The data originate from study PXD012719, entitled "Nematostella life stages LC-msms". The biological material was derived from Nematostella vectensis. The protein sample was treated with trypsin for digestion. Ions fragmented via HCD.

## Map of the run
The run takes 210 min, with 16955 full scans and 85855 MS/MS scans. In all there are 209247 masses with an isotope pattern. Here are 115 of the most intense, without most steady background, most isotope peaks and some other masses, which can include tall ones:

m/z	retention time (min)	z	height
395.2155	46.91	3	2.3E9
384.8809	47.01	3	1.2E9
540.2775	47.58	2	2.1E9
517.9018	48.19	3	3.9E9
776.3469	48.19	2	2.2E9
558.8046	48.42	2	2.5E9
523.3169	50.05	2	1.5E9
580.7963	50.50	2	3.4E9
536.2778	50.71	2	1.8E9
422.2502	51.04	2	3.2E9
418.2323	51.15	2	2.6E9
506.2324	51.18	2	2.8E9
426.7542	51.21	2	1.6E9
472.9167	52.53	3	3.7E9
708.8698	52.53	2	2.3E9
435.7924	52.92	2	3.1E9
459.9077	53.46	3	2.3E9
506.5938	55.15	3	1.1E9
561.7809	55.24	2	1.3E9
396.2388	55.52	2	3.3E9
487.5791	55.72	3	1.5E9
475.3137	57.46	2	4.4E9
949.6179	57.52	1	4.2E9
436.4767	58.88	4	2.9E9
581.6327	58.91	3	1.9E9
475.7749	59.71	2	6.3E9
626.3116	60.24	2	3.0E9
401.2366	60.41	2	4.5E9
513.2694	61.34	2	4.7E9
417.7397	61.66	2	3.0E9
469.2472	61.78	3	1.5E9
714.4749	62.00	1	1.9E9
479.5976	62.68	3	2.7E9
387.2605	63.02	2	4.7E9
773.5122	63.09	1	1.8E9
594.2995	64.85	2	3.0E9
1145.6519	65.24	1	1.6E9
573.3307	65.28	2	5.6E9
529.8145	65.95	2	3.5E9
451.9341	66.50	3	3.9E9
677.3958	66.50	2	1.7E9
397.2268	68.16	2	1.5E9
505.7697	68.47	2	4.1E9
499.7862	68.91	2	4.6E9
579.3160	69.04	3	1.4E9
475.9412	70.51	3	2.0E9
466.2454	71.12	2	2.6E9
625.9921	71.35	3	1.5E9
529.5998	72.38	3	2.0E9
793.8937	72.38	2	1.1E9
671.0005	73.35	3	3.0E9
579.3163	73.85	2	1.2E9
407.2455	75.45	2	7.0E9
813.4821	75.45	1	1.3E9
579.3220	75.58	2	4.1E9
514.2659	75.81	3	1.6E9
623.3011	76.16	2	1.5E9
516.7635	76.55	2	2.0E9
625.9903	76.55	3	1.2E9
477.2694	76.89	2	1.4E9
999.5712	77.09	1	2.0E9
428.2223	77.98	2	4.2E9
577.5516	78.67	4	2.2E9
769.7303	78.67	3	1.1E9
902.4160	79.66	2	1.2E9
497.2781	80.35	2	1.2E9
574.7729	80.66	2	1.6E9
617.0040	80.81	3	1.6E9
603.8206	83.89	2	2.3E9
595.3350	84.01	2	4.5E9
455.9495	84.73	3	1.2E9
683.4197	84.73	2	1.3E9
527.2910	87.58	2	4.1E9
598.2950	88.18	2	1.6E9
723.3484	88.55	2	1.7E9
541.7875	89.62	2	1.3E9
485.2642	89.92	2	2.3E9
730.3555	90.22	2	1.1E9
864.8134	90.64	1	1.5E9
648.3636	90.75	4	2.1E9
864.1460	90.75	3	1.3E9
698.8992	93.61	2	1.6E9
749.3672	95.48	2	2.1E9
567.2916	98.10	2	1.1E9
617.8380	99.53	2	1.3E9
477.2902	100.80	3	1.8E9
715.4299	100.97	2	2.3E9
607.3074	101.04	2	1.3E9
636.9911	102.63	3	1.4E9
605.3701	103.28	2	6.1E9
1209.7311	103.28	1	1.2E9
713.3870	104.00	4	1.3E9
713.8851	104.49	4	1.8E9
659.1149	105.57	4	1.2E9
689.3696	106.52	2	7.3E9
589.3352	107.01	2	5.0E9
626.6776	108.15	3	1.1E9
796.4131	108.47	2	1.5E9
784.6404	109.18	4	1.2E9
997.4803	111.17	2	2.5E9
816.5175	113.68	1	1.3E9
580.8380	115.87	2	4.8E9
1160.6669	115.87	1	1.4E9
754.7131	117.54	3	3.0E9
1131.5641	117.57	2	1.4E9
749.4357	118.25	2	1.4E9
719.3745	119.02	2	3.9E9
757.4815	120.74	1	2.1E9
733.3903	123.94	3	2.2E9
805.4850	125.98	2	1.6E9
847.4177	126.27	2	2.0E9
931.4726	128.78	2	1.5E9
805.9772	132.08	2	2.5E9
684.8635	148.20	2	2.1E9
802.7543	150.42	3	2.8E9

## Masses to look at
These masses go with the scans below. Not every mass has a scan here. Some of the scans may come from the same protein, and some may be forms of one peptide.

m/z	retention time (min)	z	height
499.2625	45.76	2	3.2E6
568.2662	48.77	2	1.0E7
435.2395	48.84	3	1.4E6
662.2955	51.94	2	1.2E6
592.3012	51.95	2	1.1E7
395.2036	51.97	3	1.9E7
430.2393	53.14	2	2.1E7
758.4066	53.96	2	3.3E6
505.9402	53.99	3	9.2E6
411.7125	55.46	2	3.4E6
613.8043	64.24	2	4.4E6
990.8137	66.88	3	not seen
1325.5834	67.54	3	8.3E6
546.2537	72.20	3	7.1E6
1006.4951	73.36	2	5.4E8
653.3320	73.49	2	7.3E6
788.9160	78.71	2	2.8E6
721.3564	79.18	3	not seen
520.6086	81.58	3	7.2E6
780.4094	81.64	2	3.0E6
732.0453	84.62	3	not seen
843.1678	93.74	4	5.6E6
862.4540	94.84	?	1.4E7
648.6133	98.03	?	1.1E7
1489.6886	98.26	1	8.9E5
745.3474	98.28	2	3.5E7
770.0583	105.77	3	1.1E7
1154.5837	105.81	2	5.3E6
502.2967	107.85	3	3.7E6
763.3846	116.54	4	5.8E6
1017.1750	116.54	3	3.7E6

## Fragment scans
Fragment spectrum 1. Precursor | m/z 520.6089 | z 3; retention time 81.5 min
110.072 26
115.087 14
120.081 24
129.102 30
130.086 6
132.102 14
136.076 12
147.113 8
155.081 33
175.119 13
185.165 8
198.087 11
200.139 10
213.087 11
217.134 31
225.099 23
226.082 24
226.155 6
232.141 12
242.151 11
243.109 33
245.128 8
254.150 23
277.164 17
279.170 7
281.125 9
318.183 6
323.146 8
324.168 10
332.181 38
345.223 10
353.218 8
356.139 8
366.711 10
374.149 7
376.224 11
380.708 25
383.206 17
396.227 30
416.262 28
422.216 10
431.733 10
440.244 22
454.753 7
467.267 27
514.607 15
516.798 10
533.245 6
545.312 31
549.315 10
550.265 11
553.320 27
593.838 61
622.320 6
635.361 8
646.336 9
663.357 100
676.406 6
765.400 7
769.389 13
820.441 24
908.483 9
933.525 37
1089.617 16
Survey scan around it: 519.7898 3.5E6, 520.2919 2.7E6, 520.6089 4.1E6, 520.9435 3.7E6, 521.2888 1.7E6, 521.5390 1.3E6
Fragment matches: y12^2 = 593.838; y9 = 933.525; b2 = 243.109; y11^2 = 545.312; y12^3 = 396.227; y4 = 416.262; y9^2 = 467.267; y5 = 553.320; Imm-H = 110.072; y8 = 820.441; b2-17 = 226.082; internal PGV = 254.150; b2-18 = 225.099; y5^2 = 277.164; y11 = 1089.617; precursor-18^3 = 514.607; y1 = 175.119; y2 = 232.141; internal ALG = 242.151; y10^2 = 516.798; y3 = 345.223; b3-18 = 356.139; b3 = 374.149
What it could be:
* QNMPGVIN[Ammonia-loss]GIHALGR - 0.70
Source protein: Transgelin (NEMVEDRAFT_v1g161196, A7RPC0), if the peptide is right

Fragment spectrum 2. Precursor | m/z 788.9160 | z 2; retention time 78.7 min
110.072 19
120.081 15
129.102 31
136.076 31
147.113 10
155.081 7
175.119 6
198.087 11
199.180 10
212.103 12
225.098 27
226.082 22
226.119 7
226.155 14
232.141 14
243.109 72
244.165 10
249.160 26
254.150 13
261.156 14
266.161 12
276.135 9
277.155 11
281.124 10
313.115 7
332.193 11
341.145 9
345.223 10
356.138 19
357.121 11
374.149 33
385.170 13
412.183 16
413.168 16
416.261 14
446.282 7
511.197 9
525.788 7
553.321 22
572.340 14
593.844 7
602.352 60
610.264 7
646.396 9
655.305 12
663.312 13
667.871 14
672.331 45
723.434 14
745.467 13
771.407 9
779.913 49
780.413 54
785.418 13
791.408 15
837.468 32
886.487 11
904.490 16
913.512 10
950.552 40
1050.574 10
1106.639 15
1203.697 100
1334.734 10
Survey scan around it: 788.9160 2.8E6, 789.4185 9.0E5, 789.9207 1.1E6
Fragment matches: y12 = 1203.697; b2 = 243.109; y12^2 = 602.352; precursor-17^2 = 780.413; precursor-18^2 = 779.913; y9 = 950.552; b3 = 374.149; y8 = 837.468; b2-18 = 225.098; y5 = 553.321; b2-17 = 226.082; Imm-H = 110.072; b3-18 = 356.138; y11 = 1106.639; y13^2 = 667.871; y2 = 232.141; y4 = 416.261; internal PGV = 254.150; b3-17 = 357.121; y13 = 1334.734; y3 = 345.223; b5-17 = 511.197; y12-17^2 = 593.844; internal PG = 155.081; b6-17 = 610.264; y1 = 175.119
What it could be:
* QNMPGVINGIHALGR - 0.90
Source protein: Transgelin (NEMVEDRAFT_v1g161196, A7RPC0)

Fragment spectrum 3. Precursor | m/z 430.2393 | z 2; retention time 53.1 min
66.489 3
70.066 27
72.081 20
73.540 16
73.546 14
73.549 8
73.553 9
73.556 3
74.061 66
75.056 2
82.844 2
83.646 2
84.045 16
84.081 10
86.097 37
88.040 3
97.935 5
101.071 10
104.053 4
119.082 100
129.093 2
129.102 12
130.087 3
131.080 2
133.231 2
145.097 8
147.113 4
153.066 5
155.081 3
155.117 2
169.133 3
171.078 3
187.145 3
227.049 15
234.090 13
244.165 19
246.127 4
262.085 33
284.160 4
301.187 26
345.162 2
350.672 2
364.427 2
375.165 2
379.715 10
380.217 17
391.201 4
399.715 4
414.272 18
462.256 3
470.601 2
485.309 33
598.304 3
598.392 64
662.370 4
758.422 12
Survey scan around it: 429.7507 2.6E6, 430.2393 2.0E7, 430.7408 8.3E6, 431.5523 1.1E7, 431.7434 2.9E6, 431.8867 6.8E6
Fragment matches: a1 = 74.061; y6 = 598.392; Imm-L/I = 86.097; y5 = 485.309; b2 = 262.085; Imm-P = 70.066; y3 = 301.187; y2 = 244.165; y4 = 414.272; a2 = 234.090; y1-18 = 129.102; y7 = 758.422; Imm-K-17 = 84.081; y7^2 = 379.715; y3-17 = 284.160; y1 = 147.113; b6-18 = 598.304; internal GP = 155.081; y1-17 = 130.087; internal C[Carbamidomethyl]LA = 345.162; b3 = 375.165
What it could be:
* TC[Carbamidomethyl]LALGPK - 0.99
Source protein: Transgelin (NEMVEDRAFT_v1g161196, A7RPC0)

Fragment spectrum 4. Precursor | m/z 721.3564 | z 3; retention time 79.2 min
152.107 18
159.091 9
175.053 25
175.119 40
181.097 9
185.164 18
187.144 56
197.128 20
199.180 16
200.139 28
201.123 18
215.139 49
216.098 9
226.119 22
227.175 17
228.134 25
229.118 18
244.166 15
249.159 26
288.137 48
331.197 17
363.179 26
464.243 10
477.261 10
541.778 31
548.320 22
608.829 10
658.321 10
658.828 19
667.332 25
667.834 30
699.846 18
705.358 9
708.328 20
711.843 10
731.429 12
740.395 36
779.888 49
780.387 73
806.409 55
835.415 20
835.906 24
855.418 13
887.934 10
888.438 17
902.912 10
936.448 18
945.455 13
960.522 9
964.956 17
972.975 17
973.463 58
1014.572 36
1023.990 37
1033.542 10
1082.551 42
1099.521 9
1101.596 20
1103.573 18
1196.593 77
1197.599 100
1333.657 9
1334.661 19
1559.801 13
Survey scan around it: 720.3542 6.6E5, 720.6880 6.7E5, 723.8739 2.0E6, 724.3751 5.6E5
Fragment matches: y10 isotope = 1197.599; y10 = 1196.593; y13^2 isotope = 780.387; y17^2 = 973.463; a2 = 187.144; b2 = 215.139; y13^2 = 779.888; y1 = 175.119; y18^2 = 1023.990; y6 = 740.395; y11^2 isotope = 667.834; internal PQH = 363.179; y11^2 = 667.332; b2-18 = 197.128; y11-18^2 isotope = 658.828; y11 isotope = 1334.661; y17-17^2 = 964.956; a3 = 244.166; y7 = 855.418; y4 = 464.243; y11-18^2 = 658.321; y11 = 1333.657
What it could be:
* LTGN[Deamidated]SQPQHPLMDYITSTR picked at isotope +2 - 0.40
* LTGNSQ[Deamidated]PQHPLMDYITSTR picked at isotope +2 - 0.30
* LTGNSQPQ[Deamidated]HPLMDYITSTR picked at isotope +2 - 0.10
* LTGNSQPQHPLMDYITSTR picked at isotope +3 - 0.10
Source protein: Nostrin (NEMVEDRAFT_v1g163904, A7RXM7)

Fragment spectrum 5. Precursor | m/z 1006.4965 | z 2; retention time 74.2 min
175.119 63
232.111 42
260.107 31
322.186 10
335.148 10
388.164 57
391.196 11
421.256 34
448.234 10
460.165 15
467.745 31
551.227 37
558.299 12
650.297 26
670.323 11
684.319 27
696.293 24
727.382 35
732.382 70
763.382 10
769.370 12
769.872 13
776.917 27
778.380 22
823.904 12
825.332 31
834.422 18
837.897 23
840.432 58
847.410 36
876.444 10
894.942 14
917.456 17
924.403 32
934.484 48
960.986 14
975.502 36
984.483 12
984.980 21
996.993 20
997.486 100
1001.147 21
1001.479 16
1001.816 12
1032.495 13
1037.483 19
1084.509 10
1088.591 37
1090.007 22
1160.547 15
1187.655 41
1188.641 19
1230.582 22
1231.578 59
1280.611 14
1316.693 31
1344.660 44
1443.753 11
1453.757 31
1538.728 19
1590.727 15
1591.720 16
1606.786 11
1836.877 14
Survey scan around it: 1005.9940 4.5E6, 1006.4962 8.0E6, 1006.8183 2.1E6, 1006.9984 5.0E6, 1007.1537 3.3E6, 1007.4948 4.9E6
Fragment matches: precursor-18^2 = 997.486; y6 = 732.382; y1 = 175.119; y10 = 1187.655; y9 = 1088.591; y8 = 975.502; y7 = 847.410; y12^2 = 727.382; b9 = 924.403; y12 = 1453.757; y11 = 1316.693; b8 = 825.332; y13^2 = 776.917; b7 = 696.293; b10 = 1037.483; y14^2 = 834.422; b5 = 460.165; y16-17 = 1836.877; b12 = 1280.611; y3 = 448.234; y2 = 335.148
What it could be:
* TGADDVHEVLKDGQVLC[Carbamidomethyl]R - 0.99
Source protein: Transgelin (NEMVEDRAFT_v1g161196, A7RPC0)

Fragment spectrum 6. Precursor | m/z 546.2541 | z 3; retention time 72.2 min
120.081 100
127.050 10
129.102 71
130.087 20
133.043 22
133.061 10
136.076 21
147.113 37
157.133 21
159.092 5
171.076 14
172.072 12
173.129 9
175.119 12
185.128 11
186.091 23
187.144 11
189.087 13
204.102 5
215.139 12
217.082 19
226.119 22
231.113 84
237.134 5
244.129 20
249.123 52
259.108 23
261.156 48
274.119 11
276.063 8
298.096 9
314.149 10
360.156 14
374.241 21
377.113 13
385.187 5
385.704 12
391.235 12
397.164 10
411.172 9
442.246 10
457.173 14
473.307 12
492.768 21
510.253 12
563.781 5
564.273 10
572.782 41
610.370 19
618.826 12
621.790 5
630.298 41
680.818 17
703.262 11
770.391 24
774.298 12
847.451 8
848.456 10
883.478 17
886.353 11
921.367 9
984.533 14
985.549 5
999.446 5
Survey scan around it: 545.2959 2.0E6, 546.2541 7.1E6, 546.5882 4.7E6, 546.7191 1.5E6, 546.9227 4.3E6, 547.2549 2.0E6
Fragment matches: Imm-F = 120.081; y1-18 = 129.102; a2 = 249.123; y2 = 261.156; y9^2 = 572.782; y10^2 = 630.298; y1 = 147.113; y6 = 770.391; b2-18 = 259.108; Imm-C(cam) = 133.043; y3 = 374.241; y8^2 = 492.768; y2-17 = 244.129; y1-17 = 130.087; internal TD = 217.082; y5 = 610.370; y7 = 883.478; y11^2 = 680.818; y8 = 984.533; b3-18 = 360.156; internal TDC[Carbamidomethyl] = 377.113; internal TD-28 = 189.087; internal LC[Carbamidomethyl]HV = 510.253; internal TL = 215.139; y4 = 473.307; y6^2 = 385.704; internal TL-28 = 187.144; y9-17^2 = 564.273; y7^2 = 442.246; internal C[Carbamidomethyl]HV = 397.164; internal C[Carbamidomethyl]H = 298.096; internal DC[Carbamidomethyl] = 276.063; internal HV = 237.134; y9-18^2 = 563.781; y10-17^2 = 621.790
What it could be:
* EFTDC[Carbamidomethyl]TLC[Carbamidomethyl]HVINK - 0.99
Source protein: Calpain-6 (NEMVEDRAFT_v1g191580, A7SN59)

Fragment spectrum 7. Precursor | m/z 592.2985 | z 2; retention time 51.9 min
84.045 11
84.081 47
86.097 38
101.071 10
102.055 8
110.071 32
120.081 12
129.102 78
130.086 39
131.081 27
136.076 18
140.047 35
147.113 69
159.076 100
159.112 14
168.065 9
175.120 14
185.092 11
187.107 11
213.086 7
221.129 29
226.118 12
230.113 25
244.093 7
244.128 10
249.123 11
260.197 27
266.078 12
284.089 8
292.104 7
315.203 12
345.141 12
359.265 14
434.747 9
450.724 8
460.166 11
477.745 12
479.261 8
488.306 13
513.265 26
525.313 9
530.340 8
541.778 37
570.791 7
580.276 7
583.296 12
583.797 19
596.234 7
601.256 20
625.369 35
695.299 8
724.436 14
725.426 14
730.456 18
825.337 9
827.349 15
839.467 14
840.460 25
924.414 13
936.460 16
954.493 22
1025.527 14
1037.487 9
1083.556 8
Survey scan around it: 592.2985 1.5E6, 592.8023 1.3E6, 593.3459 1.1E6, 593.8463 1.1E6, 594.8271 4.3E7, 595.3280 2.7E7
Relative to scan 5, this peptide measures about 828.40 Da lighter. The peaks in common include that scan's b5, b8, b9 and b10. Moved by the same mass: that scan's y9 to 260.197 (y2 here), y10 to 359.265 (y3 here), y11 to 488.306 (y4 here), y12 to 625.369 (y5 here).
Fragment matches: b2 = 159.076; y1-18 = 129.102; y1 = 147.113; Imm-K-17 = 84.081; y1-17 = 130.086; Imm-L/I = 86.097; y10^2 = 541.778; y5 = 625.369; Imm-H = 110.071; a2 = 131.081; y2 = 260.197; y9^2 = 513.265; b3 = 230.113; y8 = 954.493; y6 = 724.436; y3 = 359.265; y7 = 839.467; y9 = 1025.527; b9 = 924.414; y4 = 488.306; y8^2 = 477.745; b4 = 345.141; precursor-18^2 = 583.296; b5 = 460.166; Imm-E-18 = 84.045; b10 = 1037.487; b8 = 825.337; internal HEVL = 479.261; Imm-E = 102.055; internal GAD = 244.093
What it could be:
* TGADDVHEVLK - 0.99
Source protein: Transgelin (NEMVEDRAFT_v1g161196, A7RPC0)

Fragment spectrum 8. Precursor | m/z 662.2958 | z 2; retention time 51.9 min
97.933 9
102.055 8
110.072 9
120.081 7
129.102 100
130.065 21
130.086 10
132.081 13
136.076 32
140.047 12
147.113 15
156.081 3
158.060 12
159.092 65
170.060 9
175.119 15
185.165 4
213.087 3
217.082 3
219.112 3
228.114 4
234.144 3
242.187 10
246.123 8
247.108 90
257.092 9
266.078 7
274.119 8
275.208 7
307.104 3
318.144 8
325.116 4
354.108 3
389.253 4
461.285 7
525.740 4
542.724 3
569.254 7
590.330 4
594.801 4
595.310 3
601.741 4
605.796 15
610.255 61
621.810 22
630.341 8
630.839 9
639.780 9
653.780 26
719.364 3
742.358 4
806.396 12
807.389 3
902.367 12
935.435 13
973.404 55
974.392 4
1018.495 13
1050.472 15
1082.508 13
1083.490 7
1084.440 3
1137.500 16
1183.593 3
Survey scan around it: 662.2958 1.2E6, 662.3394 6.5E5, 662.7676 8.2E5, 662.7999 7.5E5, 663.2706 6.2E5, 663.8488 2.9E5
Fragment matches: y1-18 = 129.102; Imm-W = 159.092; precursor-17^2 = 653.780; y9 = 1137.500; y1 = 147.113; y8 = 1050.472; y7 = 935.435; y6 = 806.396; y1-17 = 130.086; a2 = 246.123; b2 = 274.119; Imm-E = 102.055; y3 = 461.285; y9^2 = 569.254; y2 = 275.208; y4 = 590.330; y8^2 = 525.740; y5 = 719.364
What it could be:
* WSDESEEWKK - 0.99
Source protein: Calpain-6 (NEMVEDRAFT_v1g191580, A7SN59)

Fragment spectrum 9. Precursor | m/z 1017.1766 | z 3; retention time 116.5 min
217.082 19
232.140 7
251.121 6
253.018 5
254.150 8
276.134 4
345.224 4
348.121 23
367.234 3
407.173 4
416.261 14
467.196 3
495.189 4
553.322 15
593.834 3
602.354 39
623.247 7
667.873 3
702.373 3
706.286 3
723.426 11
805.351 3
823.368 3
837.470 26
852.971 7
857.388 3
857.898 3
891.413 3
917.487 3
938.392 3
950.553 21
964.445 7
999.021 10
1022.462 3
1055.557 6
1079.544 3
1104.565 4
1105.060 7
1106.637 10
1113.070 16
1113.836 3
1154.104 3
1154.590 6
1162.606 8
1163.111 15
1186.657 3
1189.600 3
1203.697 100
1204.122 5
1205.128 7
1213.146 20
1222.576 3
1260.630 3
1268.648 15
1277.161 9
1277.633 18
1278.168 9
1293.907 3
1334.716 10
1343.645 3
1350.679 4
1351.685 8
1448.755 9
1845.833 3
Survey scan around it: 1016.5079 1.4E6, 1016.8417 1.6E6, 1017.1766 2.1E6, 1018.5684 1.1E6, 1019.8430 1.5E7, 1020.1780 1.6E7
Fragment matches: y12 = 1203.697; y12^2 = 602.354; y8 = 837.470; b3 = 348.121; y9 = 950.553; y22^2 = 1213.146; b2 = 217.082; y20^2 = 1113.070; y23-17^2 = 1268.648; y21^2 isotope = 1163.111; y5 = 553.322; y4 = 416.261; y7 = 723.426; y18^2 = 999.021; y11 = 1106.637; y13 = 1334.716; y14 = 1448.755; y23^2 = 1277.161; y21^2 = 1162.606; internal PGV = 254.150; y16^2 = 852.971; y2 = 232.140; b5 = 623.247; y20-17^2 isotope = 1105.060; y19^2 = 1055.557; y22-18^2 = 1204.122; internal FQ = 276.134; y24^2 = 1350.679; b4 = 495.189; internal MFQ = 407.173; y3 = 345.224; y20-17^2 = 1104.565; y17^2 = 917.487; b7-18 = 805.351; b6-18 = 706.286; y12-17 = 1186.657; y12-17^2 = 593.834; internal PGVI = 367.234; a4 = 467.196; b7 = 823.368; y21-17^2 = 1154.104; y13^2 = 667.873; b14^2 = 857.388; b8 = 938.392; b24-17^2 = 1343.645
What it could be:
* TDMFQTVDLYEKQNMPGVINGIHALGR picked at isotope +2 - 0.99
Source protein: Transgelin (NEMVEDRAFT_v1g161196, A7RPC0)

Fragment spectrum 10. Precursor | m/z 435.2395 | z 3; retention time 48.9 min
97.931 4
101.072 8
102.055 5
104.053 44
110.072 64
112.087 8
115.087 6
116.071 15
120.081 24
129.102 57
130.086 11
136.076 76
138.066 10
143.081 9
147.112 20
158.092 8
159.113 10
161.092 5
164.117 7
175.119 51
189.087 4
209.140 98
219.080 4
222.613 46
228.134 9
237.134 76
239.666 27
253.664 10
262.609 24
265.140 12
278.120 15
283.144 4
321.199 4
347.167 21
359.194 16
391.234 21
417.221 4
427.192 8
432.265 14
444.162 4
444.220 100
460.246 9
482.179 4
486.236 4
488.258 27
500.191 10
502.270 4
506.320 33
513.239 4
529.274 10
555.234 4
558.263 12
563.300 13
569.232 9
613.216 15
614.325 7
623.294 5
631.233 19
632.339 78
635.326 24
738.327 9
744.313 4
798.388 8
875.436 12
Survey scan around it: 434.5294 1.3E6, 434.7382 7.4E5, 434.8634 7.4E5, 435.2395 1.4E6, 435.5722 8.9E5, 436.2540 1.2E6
Fragment matches: Imm-Y = 136.076; Imm-H = 110.072; y1 = 175.119; b4 = 506.320; y4 = 488.258; Imm-F = 120.081; y5 = 635.326; b4^2 = 253.664; y6 = 798.388; Imm-Q = 101.072; y1-17 = 158.092; Imm-R-17 = 112.087; y3 = 417.221
What it could be:
* VRLHYFANQR - 0.99
Source protein: Calpain-6 (NEMVEDRAFT_v1g191580, A7SN59)

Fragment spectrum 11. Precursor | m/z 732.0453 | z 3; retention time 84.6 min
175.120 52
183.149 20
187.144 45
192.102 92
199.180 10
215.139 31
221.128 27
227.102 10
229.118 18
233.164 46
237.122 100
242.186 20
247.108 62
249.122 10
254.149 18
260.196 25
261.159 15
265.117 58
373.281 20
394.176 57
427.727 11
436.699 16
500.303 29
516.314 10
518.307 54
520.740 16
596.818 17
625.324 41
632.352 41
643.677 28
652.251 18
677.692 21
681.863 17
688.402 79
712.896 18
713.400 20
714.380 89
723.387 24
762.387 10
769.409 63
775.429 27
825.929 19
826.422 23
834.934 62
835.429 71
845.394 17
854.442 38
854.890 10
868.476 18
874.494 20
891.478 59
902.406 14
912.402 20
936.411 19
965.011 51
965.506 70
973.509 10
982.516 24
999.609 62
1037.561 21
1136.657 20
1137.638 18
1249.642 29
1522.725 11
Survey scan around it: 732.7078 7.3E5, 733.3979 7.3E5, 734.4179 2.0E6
Fragment matches: a2 = 237.122; y14^2 isotope = 835.429; y16^2 isotope = 965.506; b2-18 = 247.108; y14^2 = 834.934; y9 = 999.609; y15^2 = 891.478; b2 = 265.117; b3-18 = 394.176; y16^2 = 965.011; y3^2 = 187.144; y9^2 = 500.303; y16^3 = 643.677; y2 = 260.196; y14-17^2 = 826.422; y12^2 isotope = 713.400; y2-18 = 242.186; y10 = 1136.657; y3 = 373.281; y14-18^2 = 825.929; y12^2 = 712.896; b15-17^2 = 902.406
What it could be:
* YTFIEDC[Carbamidomethyl]KHPESVTILIK picked at isotope +1 - 0.90
Source protein: Uncharacterized protein (NEMVEDRAFT_v1g160314, A7RLY5)

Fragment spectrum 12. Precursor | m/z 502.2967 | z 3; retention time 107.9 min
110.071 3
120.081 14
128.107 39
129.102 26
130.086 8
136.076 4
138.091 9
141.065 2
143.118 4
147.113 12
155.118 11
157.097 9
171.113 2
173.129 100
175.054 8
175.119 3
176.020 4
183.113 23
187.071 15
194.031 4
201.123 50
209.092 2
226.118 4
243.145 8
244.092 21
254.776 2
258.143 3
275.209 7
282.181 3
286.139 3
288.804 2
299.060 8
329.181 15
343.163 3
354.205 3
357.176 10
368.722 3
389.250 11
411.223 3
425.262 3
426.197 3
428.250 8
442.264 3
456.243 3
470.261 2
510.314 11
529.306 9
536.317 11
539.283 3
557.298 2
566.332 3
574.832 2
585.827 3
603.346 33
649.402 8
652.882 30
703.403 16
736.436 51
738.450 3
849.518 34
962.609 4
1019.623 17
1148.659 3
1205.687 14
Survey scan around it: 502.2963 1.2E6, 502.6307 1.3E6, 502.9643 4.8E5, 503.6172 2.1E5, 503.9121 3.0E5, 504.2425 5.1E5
Fragment matches: a2 = 173.129; y6 = 736.436; b2 = 201.123; y7 = 849.518; y11^2 = 603.346; y12^2 = 652.882; y1-18 = 129.102; b2-18 = 183.113; internal GEG = 244.092; y9 = 1019.623; y13^2 = 703.403; internal GE = 187.071; y11 = 1205.687; Imm-F = 120.081; y1 = 147.113; y4 = 536.317; y9^2 = 510.314; y3 = 389.250; internal GEGL = 357.176; internal VG = 157.097; internal NK = 243.145; y1-17 = 130.086; y5 = 649.402; y2 = 275.209; y8 = 962.609; internal GL-28 = 143.118; b3-18 = 282.181; internal TVG = 258.143; y7^2 = 425.262; internal VGE = 286.139; y6^2 = 368.722; y10 = 1148.659; internal VGEG = 343.163; y10^2 = 574.832; internal GL = 171.113
What it could be:
* VTVGEGLLSLFNKK - 0.99
Source protein: Calpain-6 (NEMVEDRAFT_v1g191580, A7SN59)

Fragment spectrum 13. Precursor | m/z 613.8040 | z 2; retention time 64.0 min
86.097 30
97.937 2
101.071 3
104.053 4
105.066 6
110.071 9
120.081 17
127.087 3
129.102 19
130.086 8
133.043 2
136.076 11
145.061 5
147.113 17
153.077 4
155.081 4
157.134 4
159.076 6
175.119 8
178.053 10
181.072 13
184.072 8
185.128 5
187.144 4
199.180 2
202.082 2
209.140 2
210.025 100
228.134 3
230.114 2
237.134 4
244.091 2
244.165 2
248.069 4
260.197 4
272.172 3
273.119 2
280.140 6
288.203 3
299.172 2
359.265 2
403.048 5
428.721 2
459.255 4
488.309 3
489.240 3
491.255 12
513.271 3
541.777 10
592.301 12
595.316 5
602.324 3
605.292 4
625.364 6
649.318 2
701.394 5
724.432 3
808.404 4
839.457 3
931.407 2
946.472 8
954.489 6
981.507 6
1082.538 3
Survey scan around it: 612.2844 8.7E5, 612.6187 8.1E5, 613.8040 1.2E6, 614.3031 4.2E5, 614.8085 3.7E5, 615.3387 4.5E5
Relative to scan 7, the neutral mass is about 43.01 Da heavier. Shared peaks include scan 7's y3, y4, y5, y6, y7, y8, y9^2 and y10^2. Moved by the same mass: that scan's b2 to 202.082, b3 to 273.119.
Fragment matches: Imm-L/I = 86.097; y1-18 = 129.102; y1 = 147.113; y10^2 = 541.777; Imm-H = 110.071; b2-18 = 184.072; y1-17 = 130.086; y8 = 954.489; y5 = 625.364; b1 = 145.061; precursor-17^2 = 605.292; y2 = 260.197; y9^2 = 513.271; y6 = 724.432; y10 = 1082.538; y7 = 839.457; y4 = 488.309; internal GAD = 244.091; b3 = 273.119; b2 = 202.082; y3 = 359.265
What it could be:
* [Carbamyl]-TGADDVHEVLK - 0.90
Source protein: Transgelin (NEMVEDRAFT_v1g161196, A7RPC0)

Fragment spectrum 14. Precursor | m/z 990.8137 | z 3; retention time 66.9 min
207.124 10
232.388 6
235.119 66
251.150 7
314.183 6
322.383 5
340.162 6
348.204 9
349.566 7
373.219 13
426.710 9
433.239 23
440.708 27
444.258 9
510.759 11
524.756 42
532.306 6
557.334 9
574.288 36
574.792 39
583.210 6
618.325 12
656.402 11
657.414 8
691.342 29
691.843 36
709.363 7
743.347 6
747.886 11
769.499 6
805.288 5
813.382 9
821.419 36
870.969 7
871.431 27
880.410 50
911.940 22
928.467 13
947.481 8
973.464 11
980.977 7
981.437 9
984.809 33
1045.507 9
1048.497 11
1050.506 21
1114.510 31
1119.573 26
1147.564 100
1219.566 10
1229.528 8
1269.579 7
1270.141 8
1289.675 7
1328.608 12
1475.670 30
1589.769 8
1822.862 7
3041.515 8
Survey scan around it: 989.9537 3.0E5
Fragment matches: b10 = 1147.564; internal HP = 235.119; b7 = 880.410; b9^2 = 524.756; b10^2 isotope = 574.792; b10^2 = 574.288; b14^2 = 821.419; b12^2 isotope = 691.843; precursor-17^3 = 984.809; y11 = 1114.510; y14 = 1475.670; b12^2 = 691.342; b7^2 = 440.708; y8 = 871.431; a10 = 1119.573; y4 = 433.239; y17^2 = 911.940; b16^2 = 928.467; y13 = 1328.608; b13^2 = 747.886; b9 = 1048.497; b22^2 = 1219.566; internal HP-28 = 207.124; y20^2 = 1045.507; internal PHL = 348.204; y12 = 1229.528; y17 = 1822.862; internal PHLFVD = 709.363; internal HL = 251.150; b6 = 743.347; y3-18 = 314.183; y5 = 532.306
What it could be:
* RPSEIC[Carbamidomethyl]HPAVPHLFVDGADSHDVTQGK picked at isotope +1 - 0.90
Source protein: Calpain-6 (NEMVEDRAFT_v1g191580, A7SN59)

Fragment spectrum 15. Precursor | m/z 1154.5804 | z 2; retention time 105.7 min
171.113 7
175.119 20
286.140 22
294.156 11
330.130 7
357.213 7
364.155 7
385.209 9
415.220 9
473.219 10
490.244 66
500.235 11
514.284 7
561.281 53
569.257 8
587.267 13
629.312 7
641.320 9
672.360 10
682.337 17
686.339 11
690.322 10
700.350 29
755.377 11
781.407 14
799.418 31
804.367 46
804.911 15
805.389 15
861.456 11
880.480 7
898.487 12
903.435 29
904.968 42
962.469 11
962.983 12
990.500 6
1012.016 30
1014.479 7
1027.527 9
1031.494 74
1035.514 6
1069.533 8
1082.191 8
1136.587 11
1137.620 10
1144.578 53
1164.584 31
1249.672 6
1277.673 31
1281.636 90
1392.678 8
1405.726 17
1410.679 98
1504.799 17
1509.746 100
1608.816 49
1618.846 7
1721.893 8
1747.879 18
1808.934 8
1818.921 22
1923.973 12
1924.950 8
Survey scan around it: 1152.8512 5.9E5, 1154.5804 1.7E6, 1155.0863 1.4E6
Fragment matches: y13 = 1509.746; y12 = 1410.679; y11 = 1281.636; y9 = 1031.494; y4 = 490.244; y5 = 561.281; y10 = 1144.578; y14 = 1608.816; y7 = 804.367; y16^2 = 904.968; b8 = 799.418; b11 = 1164.584; b12 = 1277.673; y18^2 = 1012.016; b7 = 700.350; y8 = 903.435; b3 = 286.140; b17 = 1818.921; y1 = 175.119; b16 = 1747.879; b14 = 1504.799; b13 = 1405.726; b7-18 = 682.337; y14^2 = 804.911; b8-18 = 781.407; b6 = 587.267; y17 = 1923.973; b9 = 898.487; b5 = 500.235; y13^2 = 755.377; a11 = 1136.587; y15^2 = 861.456; a7 = 672.360; y6 = 690.322; y4-17 = 473.219; y11^2 = 641.320; b4 = 385.209; internal VDSL = 415.220; b10 = 1027.527; y16 = 1808.934; y12-18 = 1392.678; y15 = 1721.893; y19^2 = 1069.533; b6-18 = 569.257; internal DVD = 330.130; b15 = 1618.846; a4 = 357.213; b9-18 = 880.480; b2 = 171.113; a12 = 1249.672
What it could be:
* GLDVDSLVVEHIQVNEAPSMR - 0.99
Source protein: Large ribosomal subunit protein uL22 (NEMVEDRAFT_v1g162224, A7RSF0)

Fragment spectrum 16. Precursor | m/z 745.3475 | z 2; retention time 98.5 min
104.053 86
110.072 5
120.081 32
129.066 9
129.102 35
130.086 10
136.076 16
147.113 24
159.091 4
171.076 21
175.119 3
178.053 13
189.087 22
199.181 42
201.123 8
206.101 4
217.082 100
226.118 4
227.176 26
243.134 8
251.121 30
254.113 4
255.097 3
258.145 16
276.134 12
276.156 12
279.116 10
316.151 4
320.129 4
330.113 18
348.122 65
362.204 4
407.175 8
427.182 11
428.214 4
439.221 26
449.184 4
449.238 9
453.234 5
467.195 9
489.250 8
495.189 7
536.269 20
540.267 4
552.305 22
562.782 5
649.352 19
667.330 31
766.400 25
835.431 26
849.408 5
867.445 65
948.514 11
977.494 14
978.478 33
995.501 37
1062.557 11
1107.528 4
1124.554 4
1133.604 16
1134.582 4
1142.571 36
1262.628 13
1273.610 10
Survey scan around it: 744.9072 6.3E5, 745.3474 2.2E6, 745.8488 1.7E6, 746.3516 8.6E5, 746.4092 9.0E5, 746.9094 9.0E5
Fragment matches: b2 = 217.082; Imm-M = 104.053; b3 = 348.122; y7 = 867.445; y8 = 995.501; y9 = 1142.571; y1-18 = 129.102; y8-17 = 978.478; Imm-F = 120.081; y5 = 667.330; internal MF-28 = 251.121; y3 = 439.221; y6 = 766.400; y1 = 147.113; a2 = 189.087; y4 = 552.305; b3-18 = 330.113; y2-18 = 258.145; Imm-Y = 136.076; y8-18 = 977.494; y2 = 276.156; internal FQ = 276.134; internal MF = 279.116; y10 = 1273.610; y1-17 = 130.086; a4 = 467.195; y8-18^2 = 489.250; internal TV = 201.123; internal MFQ = 407.175; b4 = 495.189; y9-18^2 = 562.782; a3 = 320.129; y9-18 = 1124.554; internal TVD = 316.151
What it could be:
* TDMFQTVDLYEK - 0.99
Source protein: Transgelin (NEMVEDRAFT_v1g161196, A7RPC0)

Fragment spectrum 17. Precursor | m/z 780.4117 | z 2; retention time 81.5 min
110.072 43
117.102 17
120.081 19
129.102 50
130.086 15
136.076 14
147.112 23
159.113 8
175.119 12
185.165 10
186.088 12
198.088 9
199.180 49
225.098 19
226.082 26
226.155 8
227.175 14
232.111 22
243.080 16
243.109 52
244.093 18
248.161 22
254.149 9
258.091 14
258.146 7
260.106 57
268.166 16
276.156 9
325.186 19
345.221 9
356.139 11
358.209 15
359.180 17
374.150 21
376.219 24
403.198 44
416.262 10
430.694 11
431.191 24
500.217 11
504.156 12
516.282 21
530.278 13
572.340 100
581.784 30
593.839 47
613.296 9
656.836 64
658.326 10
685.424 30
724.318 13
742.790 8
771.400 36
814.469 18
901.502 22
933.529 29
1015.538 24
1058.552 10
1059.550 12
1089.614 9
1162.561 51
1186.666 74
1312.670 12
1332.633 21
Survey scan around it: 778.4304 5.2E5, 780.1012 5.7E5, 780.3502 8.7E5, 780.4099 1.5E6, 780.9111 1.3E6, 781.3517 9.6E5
Relative to scan 2, the neutral mass is about 17.01 Da lighter. Shared peaks include scan 2's b2, b3, y1, y3 and y4. Shifted by that mass, divided by the ion's charge: that scan's y9 to 933.529, y11 to 1089.614, y12 to 1186.666, y12^2 to 593.839.
Fragment matches: y12 = 1186.666; b2 = 243.109; y12^2 = 593.839; Imm-H = 110.072; precursor-18^2 = 771.400; y9 = 933.529; b2-17 = 226.082; b3 = 374.150; b2-18 = 225.098; y1 = 175.119; b3-18 = 356.139; y4 = 416.262; y3 = 345.221; y11 = 1089.614; internal PGV = 254.149
What it could be:
* QNMPGVIN[Ammonia-loss]GIHALGR - 0.70
Source protein: Transgelin (NEMVEDRAFT_v1g161196, A7RPC0), if the peptide is right

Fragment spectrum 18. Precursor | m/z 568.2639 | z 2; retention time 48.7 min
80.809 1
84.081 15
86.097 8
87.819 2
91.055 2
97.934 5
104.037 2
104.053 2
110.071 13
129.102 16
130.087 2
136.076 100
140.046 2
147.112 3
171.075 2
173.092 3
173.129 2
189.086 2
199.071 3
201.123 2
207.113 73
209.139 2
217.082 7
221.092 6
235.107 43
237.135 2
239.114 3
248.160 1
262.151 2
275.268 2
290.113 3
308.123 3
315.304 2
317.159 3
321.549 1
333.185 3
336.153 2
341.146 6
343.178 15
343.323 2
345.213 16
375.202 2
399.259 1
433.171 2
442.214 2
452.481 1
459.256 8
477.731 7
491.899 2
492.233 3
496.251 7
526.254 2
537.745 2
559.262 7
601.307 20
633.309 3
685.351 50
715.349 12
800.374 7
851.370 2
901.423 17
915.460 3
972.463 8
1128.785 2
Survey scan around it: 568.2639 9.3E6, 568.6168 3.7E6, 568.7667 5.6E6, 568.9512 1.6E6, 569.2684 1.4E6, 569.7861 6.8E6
Fragment matches: Imm-Y = 136.076; a2 = 207.113; y6 = 685.351; b2 = 235.107; y8 = 901.423; y1-18 = 129.102; y3 = 345.213; Imm-K-17 = 84.081; y6^2 = 343.178; y4 = 459.256; y9 = 972.463; y7 = 800.374; internal TD = 217.082; y9-18^2 = 477.731; precursor-18^2 = 559.262; internal PEN = 341.146; y1 = 147.112; internal AT = 173.092; internal TD-18 = 199.071; b4-18 = 433.171; internal TD-28 = 189.086; y8-18^2 = 442.214; b3 = 336.153; y1-17 = 130.087; y2 = 248.160
What it could be:
* YATDPENPTK - 0.90
Source protein: Large ribosomal subunit protein uL22 (NEMVEDRAFT_v1g162224, A7RSF0)

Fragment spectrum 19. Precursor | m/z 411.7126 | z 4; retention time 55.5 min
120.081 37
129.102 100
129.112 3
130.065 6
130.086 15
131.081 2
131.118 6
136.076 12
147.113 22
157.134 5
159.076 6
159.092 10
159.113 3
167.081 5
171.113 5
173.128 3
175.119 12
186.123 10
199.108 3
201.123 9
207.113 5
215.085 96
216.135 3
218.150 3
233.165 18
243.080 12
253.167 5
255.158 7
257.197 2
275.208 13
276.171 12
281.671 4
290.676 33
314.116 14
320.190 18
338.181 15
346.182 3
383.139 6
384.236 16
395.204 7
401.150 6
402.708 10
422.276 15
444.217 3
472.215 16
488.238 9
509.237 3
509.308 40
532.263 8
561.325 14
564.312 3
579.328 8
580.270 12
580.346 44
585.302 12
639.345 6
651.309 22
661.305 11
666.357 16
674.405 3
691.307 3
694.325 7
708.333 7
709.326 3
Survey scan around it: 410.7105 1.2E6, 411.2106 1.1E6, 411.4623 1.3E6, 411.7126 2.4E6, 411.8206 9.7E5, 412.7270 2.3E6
Fragment matches: b3 = 384.236; y1 = 175.119; y5 = 661.305; Imm-W = 159.092; y8^2 = 488.238; y4 = 532.263; y6^2 = 395.204; b2-17 = 253.167; y3 = 346.182; Imm-R = 129.112
What it could be:
* LRNPWGEKEWNGR picked at isotope +2 - 0.90
Source protein: Calpain-6 (NEMVEDRAFT_v1g191580, A7SN59)

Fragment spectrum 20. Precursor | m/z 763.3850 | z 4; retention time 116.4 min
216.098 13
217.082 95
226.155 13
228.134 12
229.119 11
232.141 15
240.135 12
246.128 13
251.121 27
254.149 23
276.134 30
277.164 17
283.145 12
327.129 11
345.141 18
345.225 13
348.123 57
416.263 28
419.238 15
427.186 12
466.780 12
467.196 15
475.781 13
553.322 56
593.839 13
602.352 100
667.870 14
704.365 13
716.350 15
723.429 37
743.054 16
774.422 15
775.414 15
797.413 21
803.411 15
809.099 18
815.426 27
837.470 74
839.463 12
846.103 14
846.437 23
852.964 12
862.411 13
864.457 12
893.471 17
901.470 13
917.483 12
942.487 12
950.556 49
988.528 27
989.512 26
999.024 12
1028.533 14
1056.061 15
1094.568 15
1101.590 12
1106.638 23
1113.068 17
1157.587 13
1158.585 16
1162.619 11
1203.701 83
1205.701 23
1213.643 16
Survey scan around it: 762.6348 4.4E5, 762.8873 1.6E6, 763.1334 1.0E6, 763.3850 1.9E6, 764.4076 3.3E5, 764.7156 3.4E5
Fragment matches: y12^2 = 602.352; b2 = 217.082; y12 = 1203.701; y8 = 837.470; b3 = 348.123; y5 = 553.322; y9 = 950.556; y7 = 723.429; internal FQ = 276.134; y4 = 416.263; y11 = 1106.638; internal PGV = 254.149; y22^3 = 809.099; y20^2 = 1113.068; y5^2 = 277.164; y21^3 = 775.414; y2 = 232.141; y8^2 = 419.238; y13^2 = 667.870; y12-17^2 = 593.839; y3 = 345.225; y9^2 = 475.781; y16^2 = 852.964; y18^2 = 999.024; internal IN = 228.134; y17^2 = 917.483; internal DL = 229.119; y21^2 = 1162.619
What it could be:
* TDMFQTVDLYEKQNMPGVINGIHALGR picked at isotope +3 - 0.98
Source protein: Transgelin (NEMVEDRAFT_v1g161196, A7RPC0)

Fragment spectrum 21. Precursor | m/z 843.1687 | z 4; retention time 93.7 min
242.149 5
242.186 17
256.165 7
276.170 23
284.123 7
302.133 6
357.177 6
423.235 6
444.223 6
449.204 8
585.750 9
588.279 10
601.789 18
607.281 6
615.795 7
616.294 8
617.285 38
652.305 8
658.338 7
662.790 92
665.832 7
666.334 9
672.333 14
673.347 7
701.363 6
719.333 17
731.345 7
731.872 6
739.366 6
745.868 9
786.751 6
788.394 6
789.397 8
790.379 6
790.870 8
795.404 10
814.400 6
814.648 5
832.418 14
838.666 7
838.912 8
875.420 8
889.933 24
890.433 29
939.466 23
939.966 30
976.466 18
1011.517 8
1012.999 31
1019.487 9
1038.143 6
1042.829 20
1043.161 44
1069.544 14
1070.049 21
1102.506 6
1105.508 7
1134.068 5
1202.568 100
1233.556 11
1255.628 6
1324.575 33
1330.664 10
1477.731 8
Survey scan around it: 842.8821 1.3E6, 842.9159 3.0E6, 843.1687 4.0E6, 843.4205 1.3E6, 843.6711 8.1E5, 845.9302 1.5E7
Fragment matches: y10 = 1202.568; y26^3 isotope = 1043.161; y17^2 = 1012.999; y16^2 isotope = 939.966; y15^2 isotope = 890.433; y15^2 = 889.933; y16^2 = 939.466; internal FK = 276.170; y18^2 isotope = 1070.049; y26^3 = 1042.829; y8 = 976.466; y10^2 = 601.789; b2 = 242.186; b11^2 = 672.333; y14^2 = 832.418; y18^2 = 1069.544; b13^2 = 795.404; y4 = 588.279; y11 = 1330.664; b12^2 = 745.868; y11^2 isotope = 666.334; b17^2 = 1019.487; y12 = 1477.731; internal FVDS = 449.204; y7 = 875.420; y6 isotope = 789.397; b10^2 isotope = 616.294; b10^2 = 615.795; internal VDS-18 = 284.123; y9 = 1105.508; y11^2 = 665.832; b6 = 731.345; b10-17^2 = 607.281; y6 = 788.394; y11^3 = 444.223; y27^4 = 814.400; b9 = 1102.506; internal VDS = 302.133; y5 = 701.363; y12^2 = 739.366; y27^4 isotope = 814.648; internal QL = 242.149
What it could be:
* LKAEC[Carbamidomethyl]EKNEQLFVDSVFKPETSSLYYSR picked at isotope +2 - 0.99
Source protein: Calpain-6 (NEMVEDRAFT_v1g191580, A7SN59)

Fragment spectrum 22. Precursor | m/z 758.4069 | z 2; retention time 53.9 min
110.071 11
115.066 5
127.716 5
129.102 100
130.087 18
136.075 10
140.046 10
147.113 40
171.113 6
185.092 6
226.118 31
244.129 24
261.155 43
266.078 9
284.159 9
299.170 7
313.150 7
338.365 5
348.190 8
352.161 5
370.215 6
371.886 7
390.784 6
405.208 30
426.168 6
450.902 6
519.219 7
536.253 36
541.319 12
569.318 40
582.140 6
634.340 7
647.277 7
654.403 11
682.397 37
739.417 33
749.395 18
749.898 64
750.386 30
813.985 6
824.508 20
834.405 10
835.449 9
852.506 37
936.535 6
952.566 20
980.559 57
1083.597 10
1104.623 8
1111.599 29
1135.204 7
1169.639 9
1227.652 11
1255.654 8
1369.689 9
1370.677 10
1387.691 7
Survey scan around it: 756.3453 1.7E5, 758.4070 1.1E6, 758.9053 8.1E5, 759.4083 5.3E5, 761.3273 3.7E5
Fragment matches: y1-18 = 129.102; precursor-17^2 = 749.898; b10 = 980.559; y2 = 261.155; y1 = 147.113; b6 = 569.318; b9 = 852.506; b7 = 682.397; y5 = 536.253; b8 = 739.417; y4 = 405.208; b11 = 1111.599; y2-17 = 244.129; a9 = 824.508; a10 = 952.566; precursor-18^2 = 749.395; y1-17 = 130.087; a6 = 541.319; a7 = 654.403; a13 = 1227.652; y8 = 834.405; b14 = 1369.689; y3 = 348.190; b13 = 1255.654; y6-17 = 647.277; internal GLQ = 299.170; y5-17 = 519.219; internal IG = 171.113; b8^2 = 370.215
What it could be:
* RAGQGVIGLQMGSNK - 0.99
Source protein: Transgelin (NEMVEDRAFT_v1g161196, A7RPC0)

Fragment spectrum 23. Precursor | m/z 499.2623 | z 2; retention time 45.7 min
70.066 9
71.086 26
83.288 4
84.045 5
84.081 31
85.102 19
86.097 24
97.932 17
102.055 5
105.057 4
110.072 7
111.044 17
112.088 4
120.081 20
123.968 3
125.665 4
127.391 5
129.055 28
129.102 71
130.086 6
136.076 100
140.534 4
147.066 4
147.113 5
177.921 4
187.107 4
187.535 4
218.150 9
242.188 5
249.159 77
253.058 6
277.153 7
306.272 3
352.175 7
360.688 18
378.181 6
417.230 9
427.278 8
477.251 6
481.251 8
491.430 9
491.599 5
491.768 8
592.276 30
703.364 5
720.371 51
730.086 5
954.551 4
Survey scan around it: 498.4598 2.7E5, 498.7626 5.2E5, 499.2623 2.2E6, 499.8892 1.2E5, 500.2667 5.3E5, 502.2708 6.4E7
Fragment matches: Imm-Y = 136.076; a2 = 249.159; y1-18 = 129.102; y6 = 720.371; Imm-K-17 = 84.081; y5 = 592.276; Imm-L/I = 86.097; y6^2 = 360.688; y2 = 218.150; y7^2 = 417.230; y6-17^2 = 352.175; b2 = 277.153; y4 = 477.251; y3 = 378.181; y1-17 = 130.086; y1 = 147.113; internal LK = 242.188
What it could be:
* YLKDVC[Carbamidomethyl]AK picked at isotope +1 - 0.99
Source protein: Large ribosomal subunit protein uL22 (NEMVEDRAFT_v1g162224, A7RSF0)

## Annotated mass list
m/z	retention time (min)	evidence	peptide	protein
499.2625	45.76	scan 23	YLKDVC[Carbamidomethyl]AK picked at isotope +1	Large ribosomal subunit protein uL22 (A7RSF0)
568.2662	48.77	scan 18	YATDPENPTK	Large ribosomal subunit protein uL22 (A7RSF0)
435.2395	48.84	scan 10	VRLHYFANQR	Calpain-6 (A7SN59)
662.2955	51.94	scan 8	WSDESEEWKK	Calpain-6 (A7SN59)
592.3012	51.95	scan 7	TGADDVHEVLK	Transgelin (A7RPC0)
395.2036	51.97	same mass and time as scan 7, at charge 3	TGADDVHEVLK	Transgelin (A7RPC0)
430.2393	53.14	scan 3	TC[Carbamidomethyl]LALGPK	Transgelin (A7RPC0)
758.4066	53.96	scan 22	RAGQGVIGLQMGSNK	Transgelin (A7RPC0)
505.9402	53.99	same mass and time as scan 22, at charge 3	RAGQGVIGLQMGSNK	Transgelin (A7RPC0)
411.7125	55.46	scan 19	LRNPWGEKEWNGR picked at isotope +2	Calpain-6 (A7SN59)
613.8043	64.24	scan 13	[Carbamyl]-TGADDVHEVLK	Transgelin (A7RPC0)
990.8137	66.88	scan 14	RPSEIC[Carbamidomethyl]HPAVPHLFVDGADSHDVTQGK picked at isotope +1	Calpain-6 (A7SN59)
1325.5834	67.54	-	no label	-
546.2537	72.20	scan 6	EFTDC[Carbamidomethyl]TLC[Carbamidomethyl]HVINK	Calpain-6 (A7SN59)
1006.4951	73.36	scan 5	TGADDVHEVLKDGQVLC[Carbamidomethyl]R	Transgelin (A7RPC0)
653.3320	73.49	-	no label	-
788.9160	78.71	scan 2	QNMPGVINGIHALGR	Transgelin (A7RPC0)
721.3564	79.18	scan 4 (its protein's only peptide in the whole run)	LTGN[Deamidated]SQPQHPLMDYITSTR picked at isotope +2 (uncertain)	Nostrin (A7RXM7) (rests on one peptide)
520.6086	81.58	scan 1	QNMPGVIN[Ammonia-loss]GIHALGR (uncertain)	Transgelin (A7RPC0), if the peptide is right
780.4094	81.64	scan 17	QNMPGVIN[Ammonia-loss]GIHALGR (uncertain)	Transgelin (A7RPC0), if the peptide is right
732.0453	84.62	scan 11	YTFIEDC[Carbamidomethyl]KHPESVTILIK picked at isotope +1	Uncharacterized protein (A7RLY5)
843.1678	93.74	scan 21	LKAEC[Carbamidomethyl]EKNEQLFVDSVFKPETSSLYYSR picked at isotope +2	Calpain-6 (A7SN59)
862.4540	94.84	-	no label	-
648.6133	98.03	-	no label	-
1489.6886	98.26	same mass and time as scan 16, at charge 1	TDMFQTVDLYEK	Transgelin (A7RPC0)
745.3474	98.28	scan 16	TDMFQTVDLYEK	Transgelin (A7RPC0)
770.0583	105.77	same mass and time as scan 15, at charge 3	GLDVDSLVVEHIQVNEAPSMR	Large ribosomal subunit protein uL22 (A7RSF0)
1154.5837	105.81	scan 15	GLDVDSLVVEHIQVNEAPSMR	Large ribosomal subunit protein uL22 (A7RSF0)
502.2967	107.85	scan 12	VTVGEGLLSLFNKK	Calpain-6 (A7SN59)
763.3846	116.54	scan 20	TDMFQTVDLYEKQNMPGVINGIHALGR picked at isotope +3	Transgelin (A7RPC0)
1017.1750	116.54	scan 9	TDMFQTVDLYEKQNMPGVINGIHALGR picked at isotope +2	Transgelin (A7RPC0)

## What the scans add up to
- Scans 2, 3, 5, 7, 9, 13, 16, 20 and 22: 7 peptides of Transgelin (NEMVEDRAFT_v1g161196, A7RPC0). These scans cover residues 47-64, 103-129, 137-144 and 159-173 of its 195 residues. Scans 1 and 17 may belong here too.
- Scans 6, 8, 10, 12, 14, 19 and 21: 7 peptides of Calpain-6 (NEMVEDRAFT_v1g191580, A7SN59). These scans cover residues 2-11, 15-42, 53-79, 264-277, 284-306 and 335-347 of its 645 residues.
- Scans 15, 18 and 23: 3 peptides of Large ribosomal subunit protein uL22 (NEMVEDRAFT_v1g162224, A7RSF0). These scans cover residues 4-13, 47-54 and 108-128 of its 185 residues.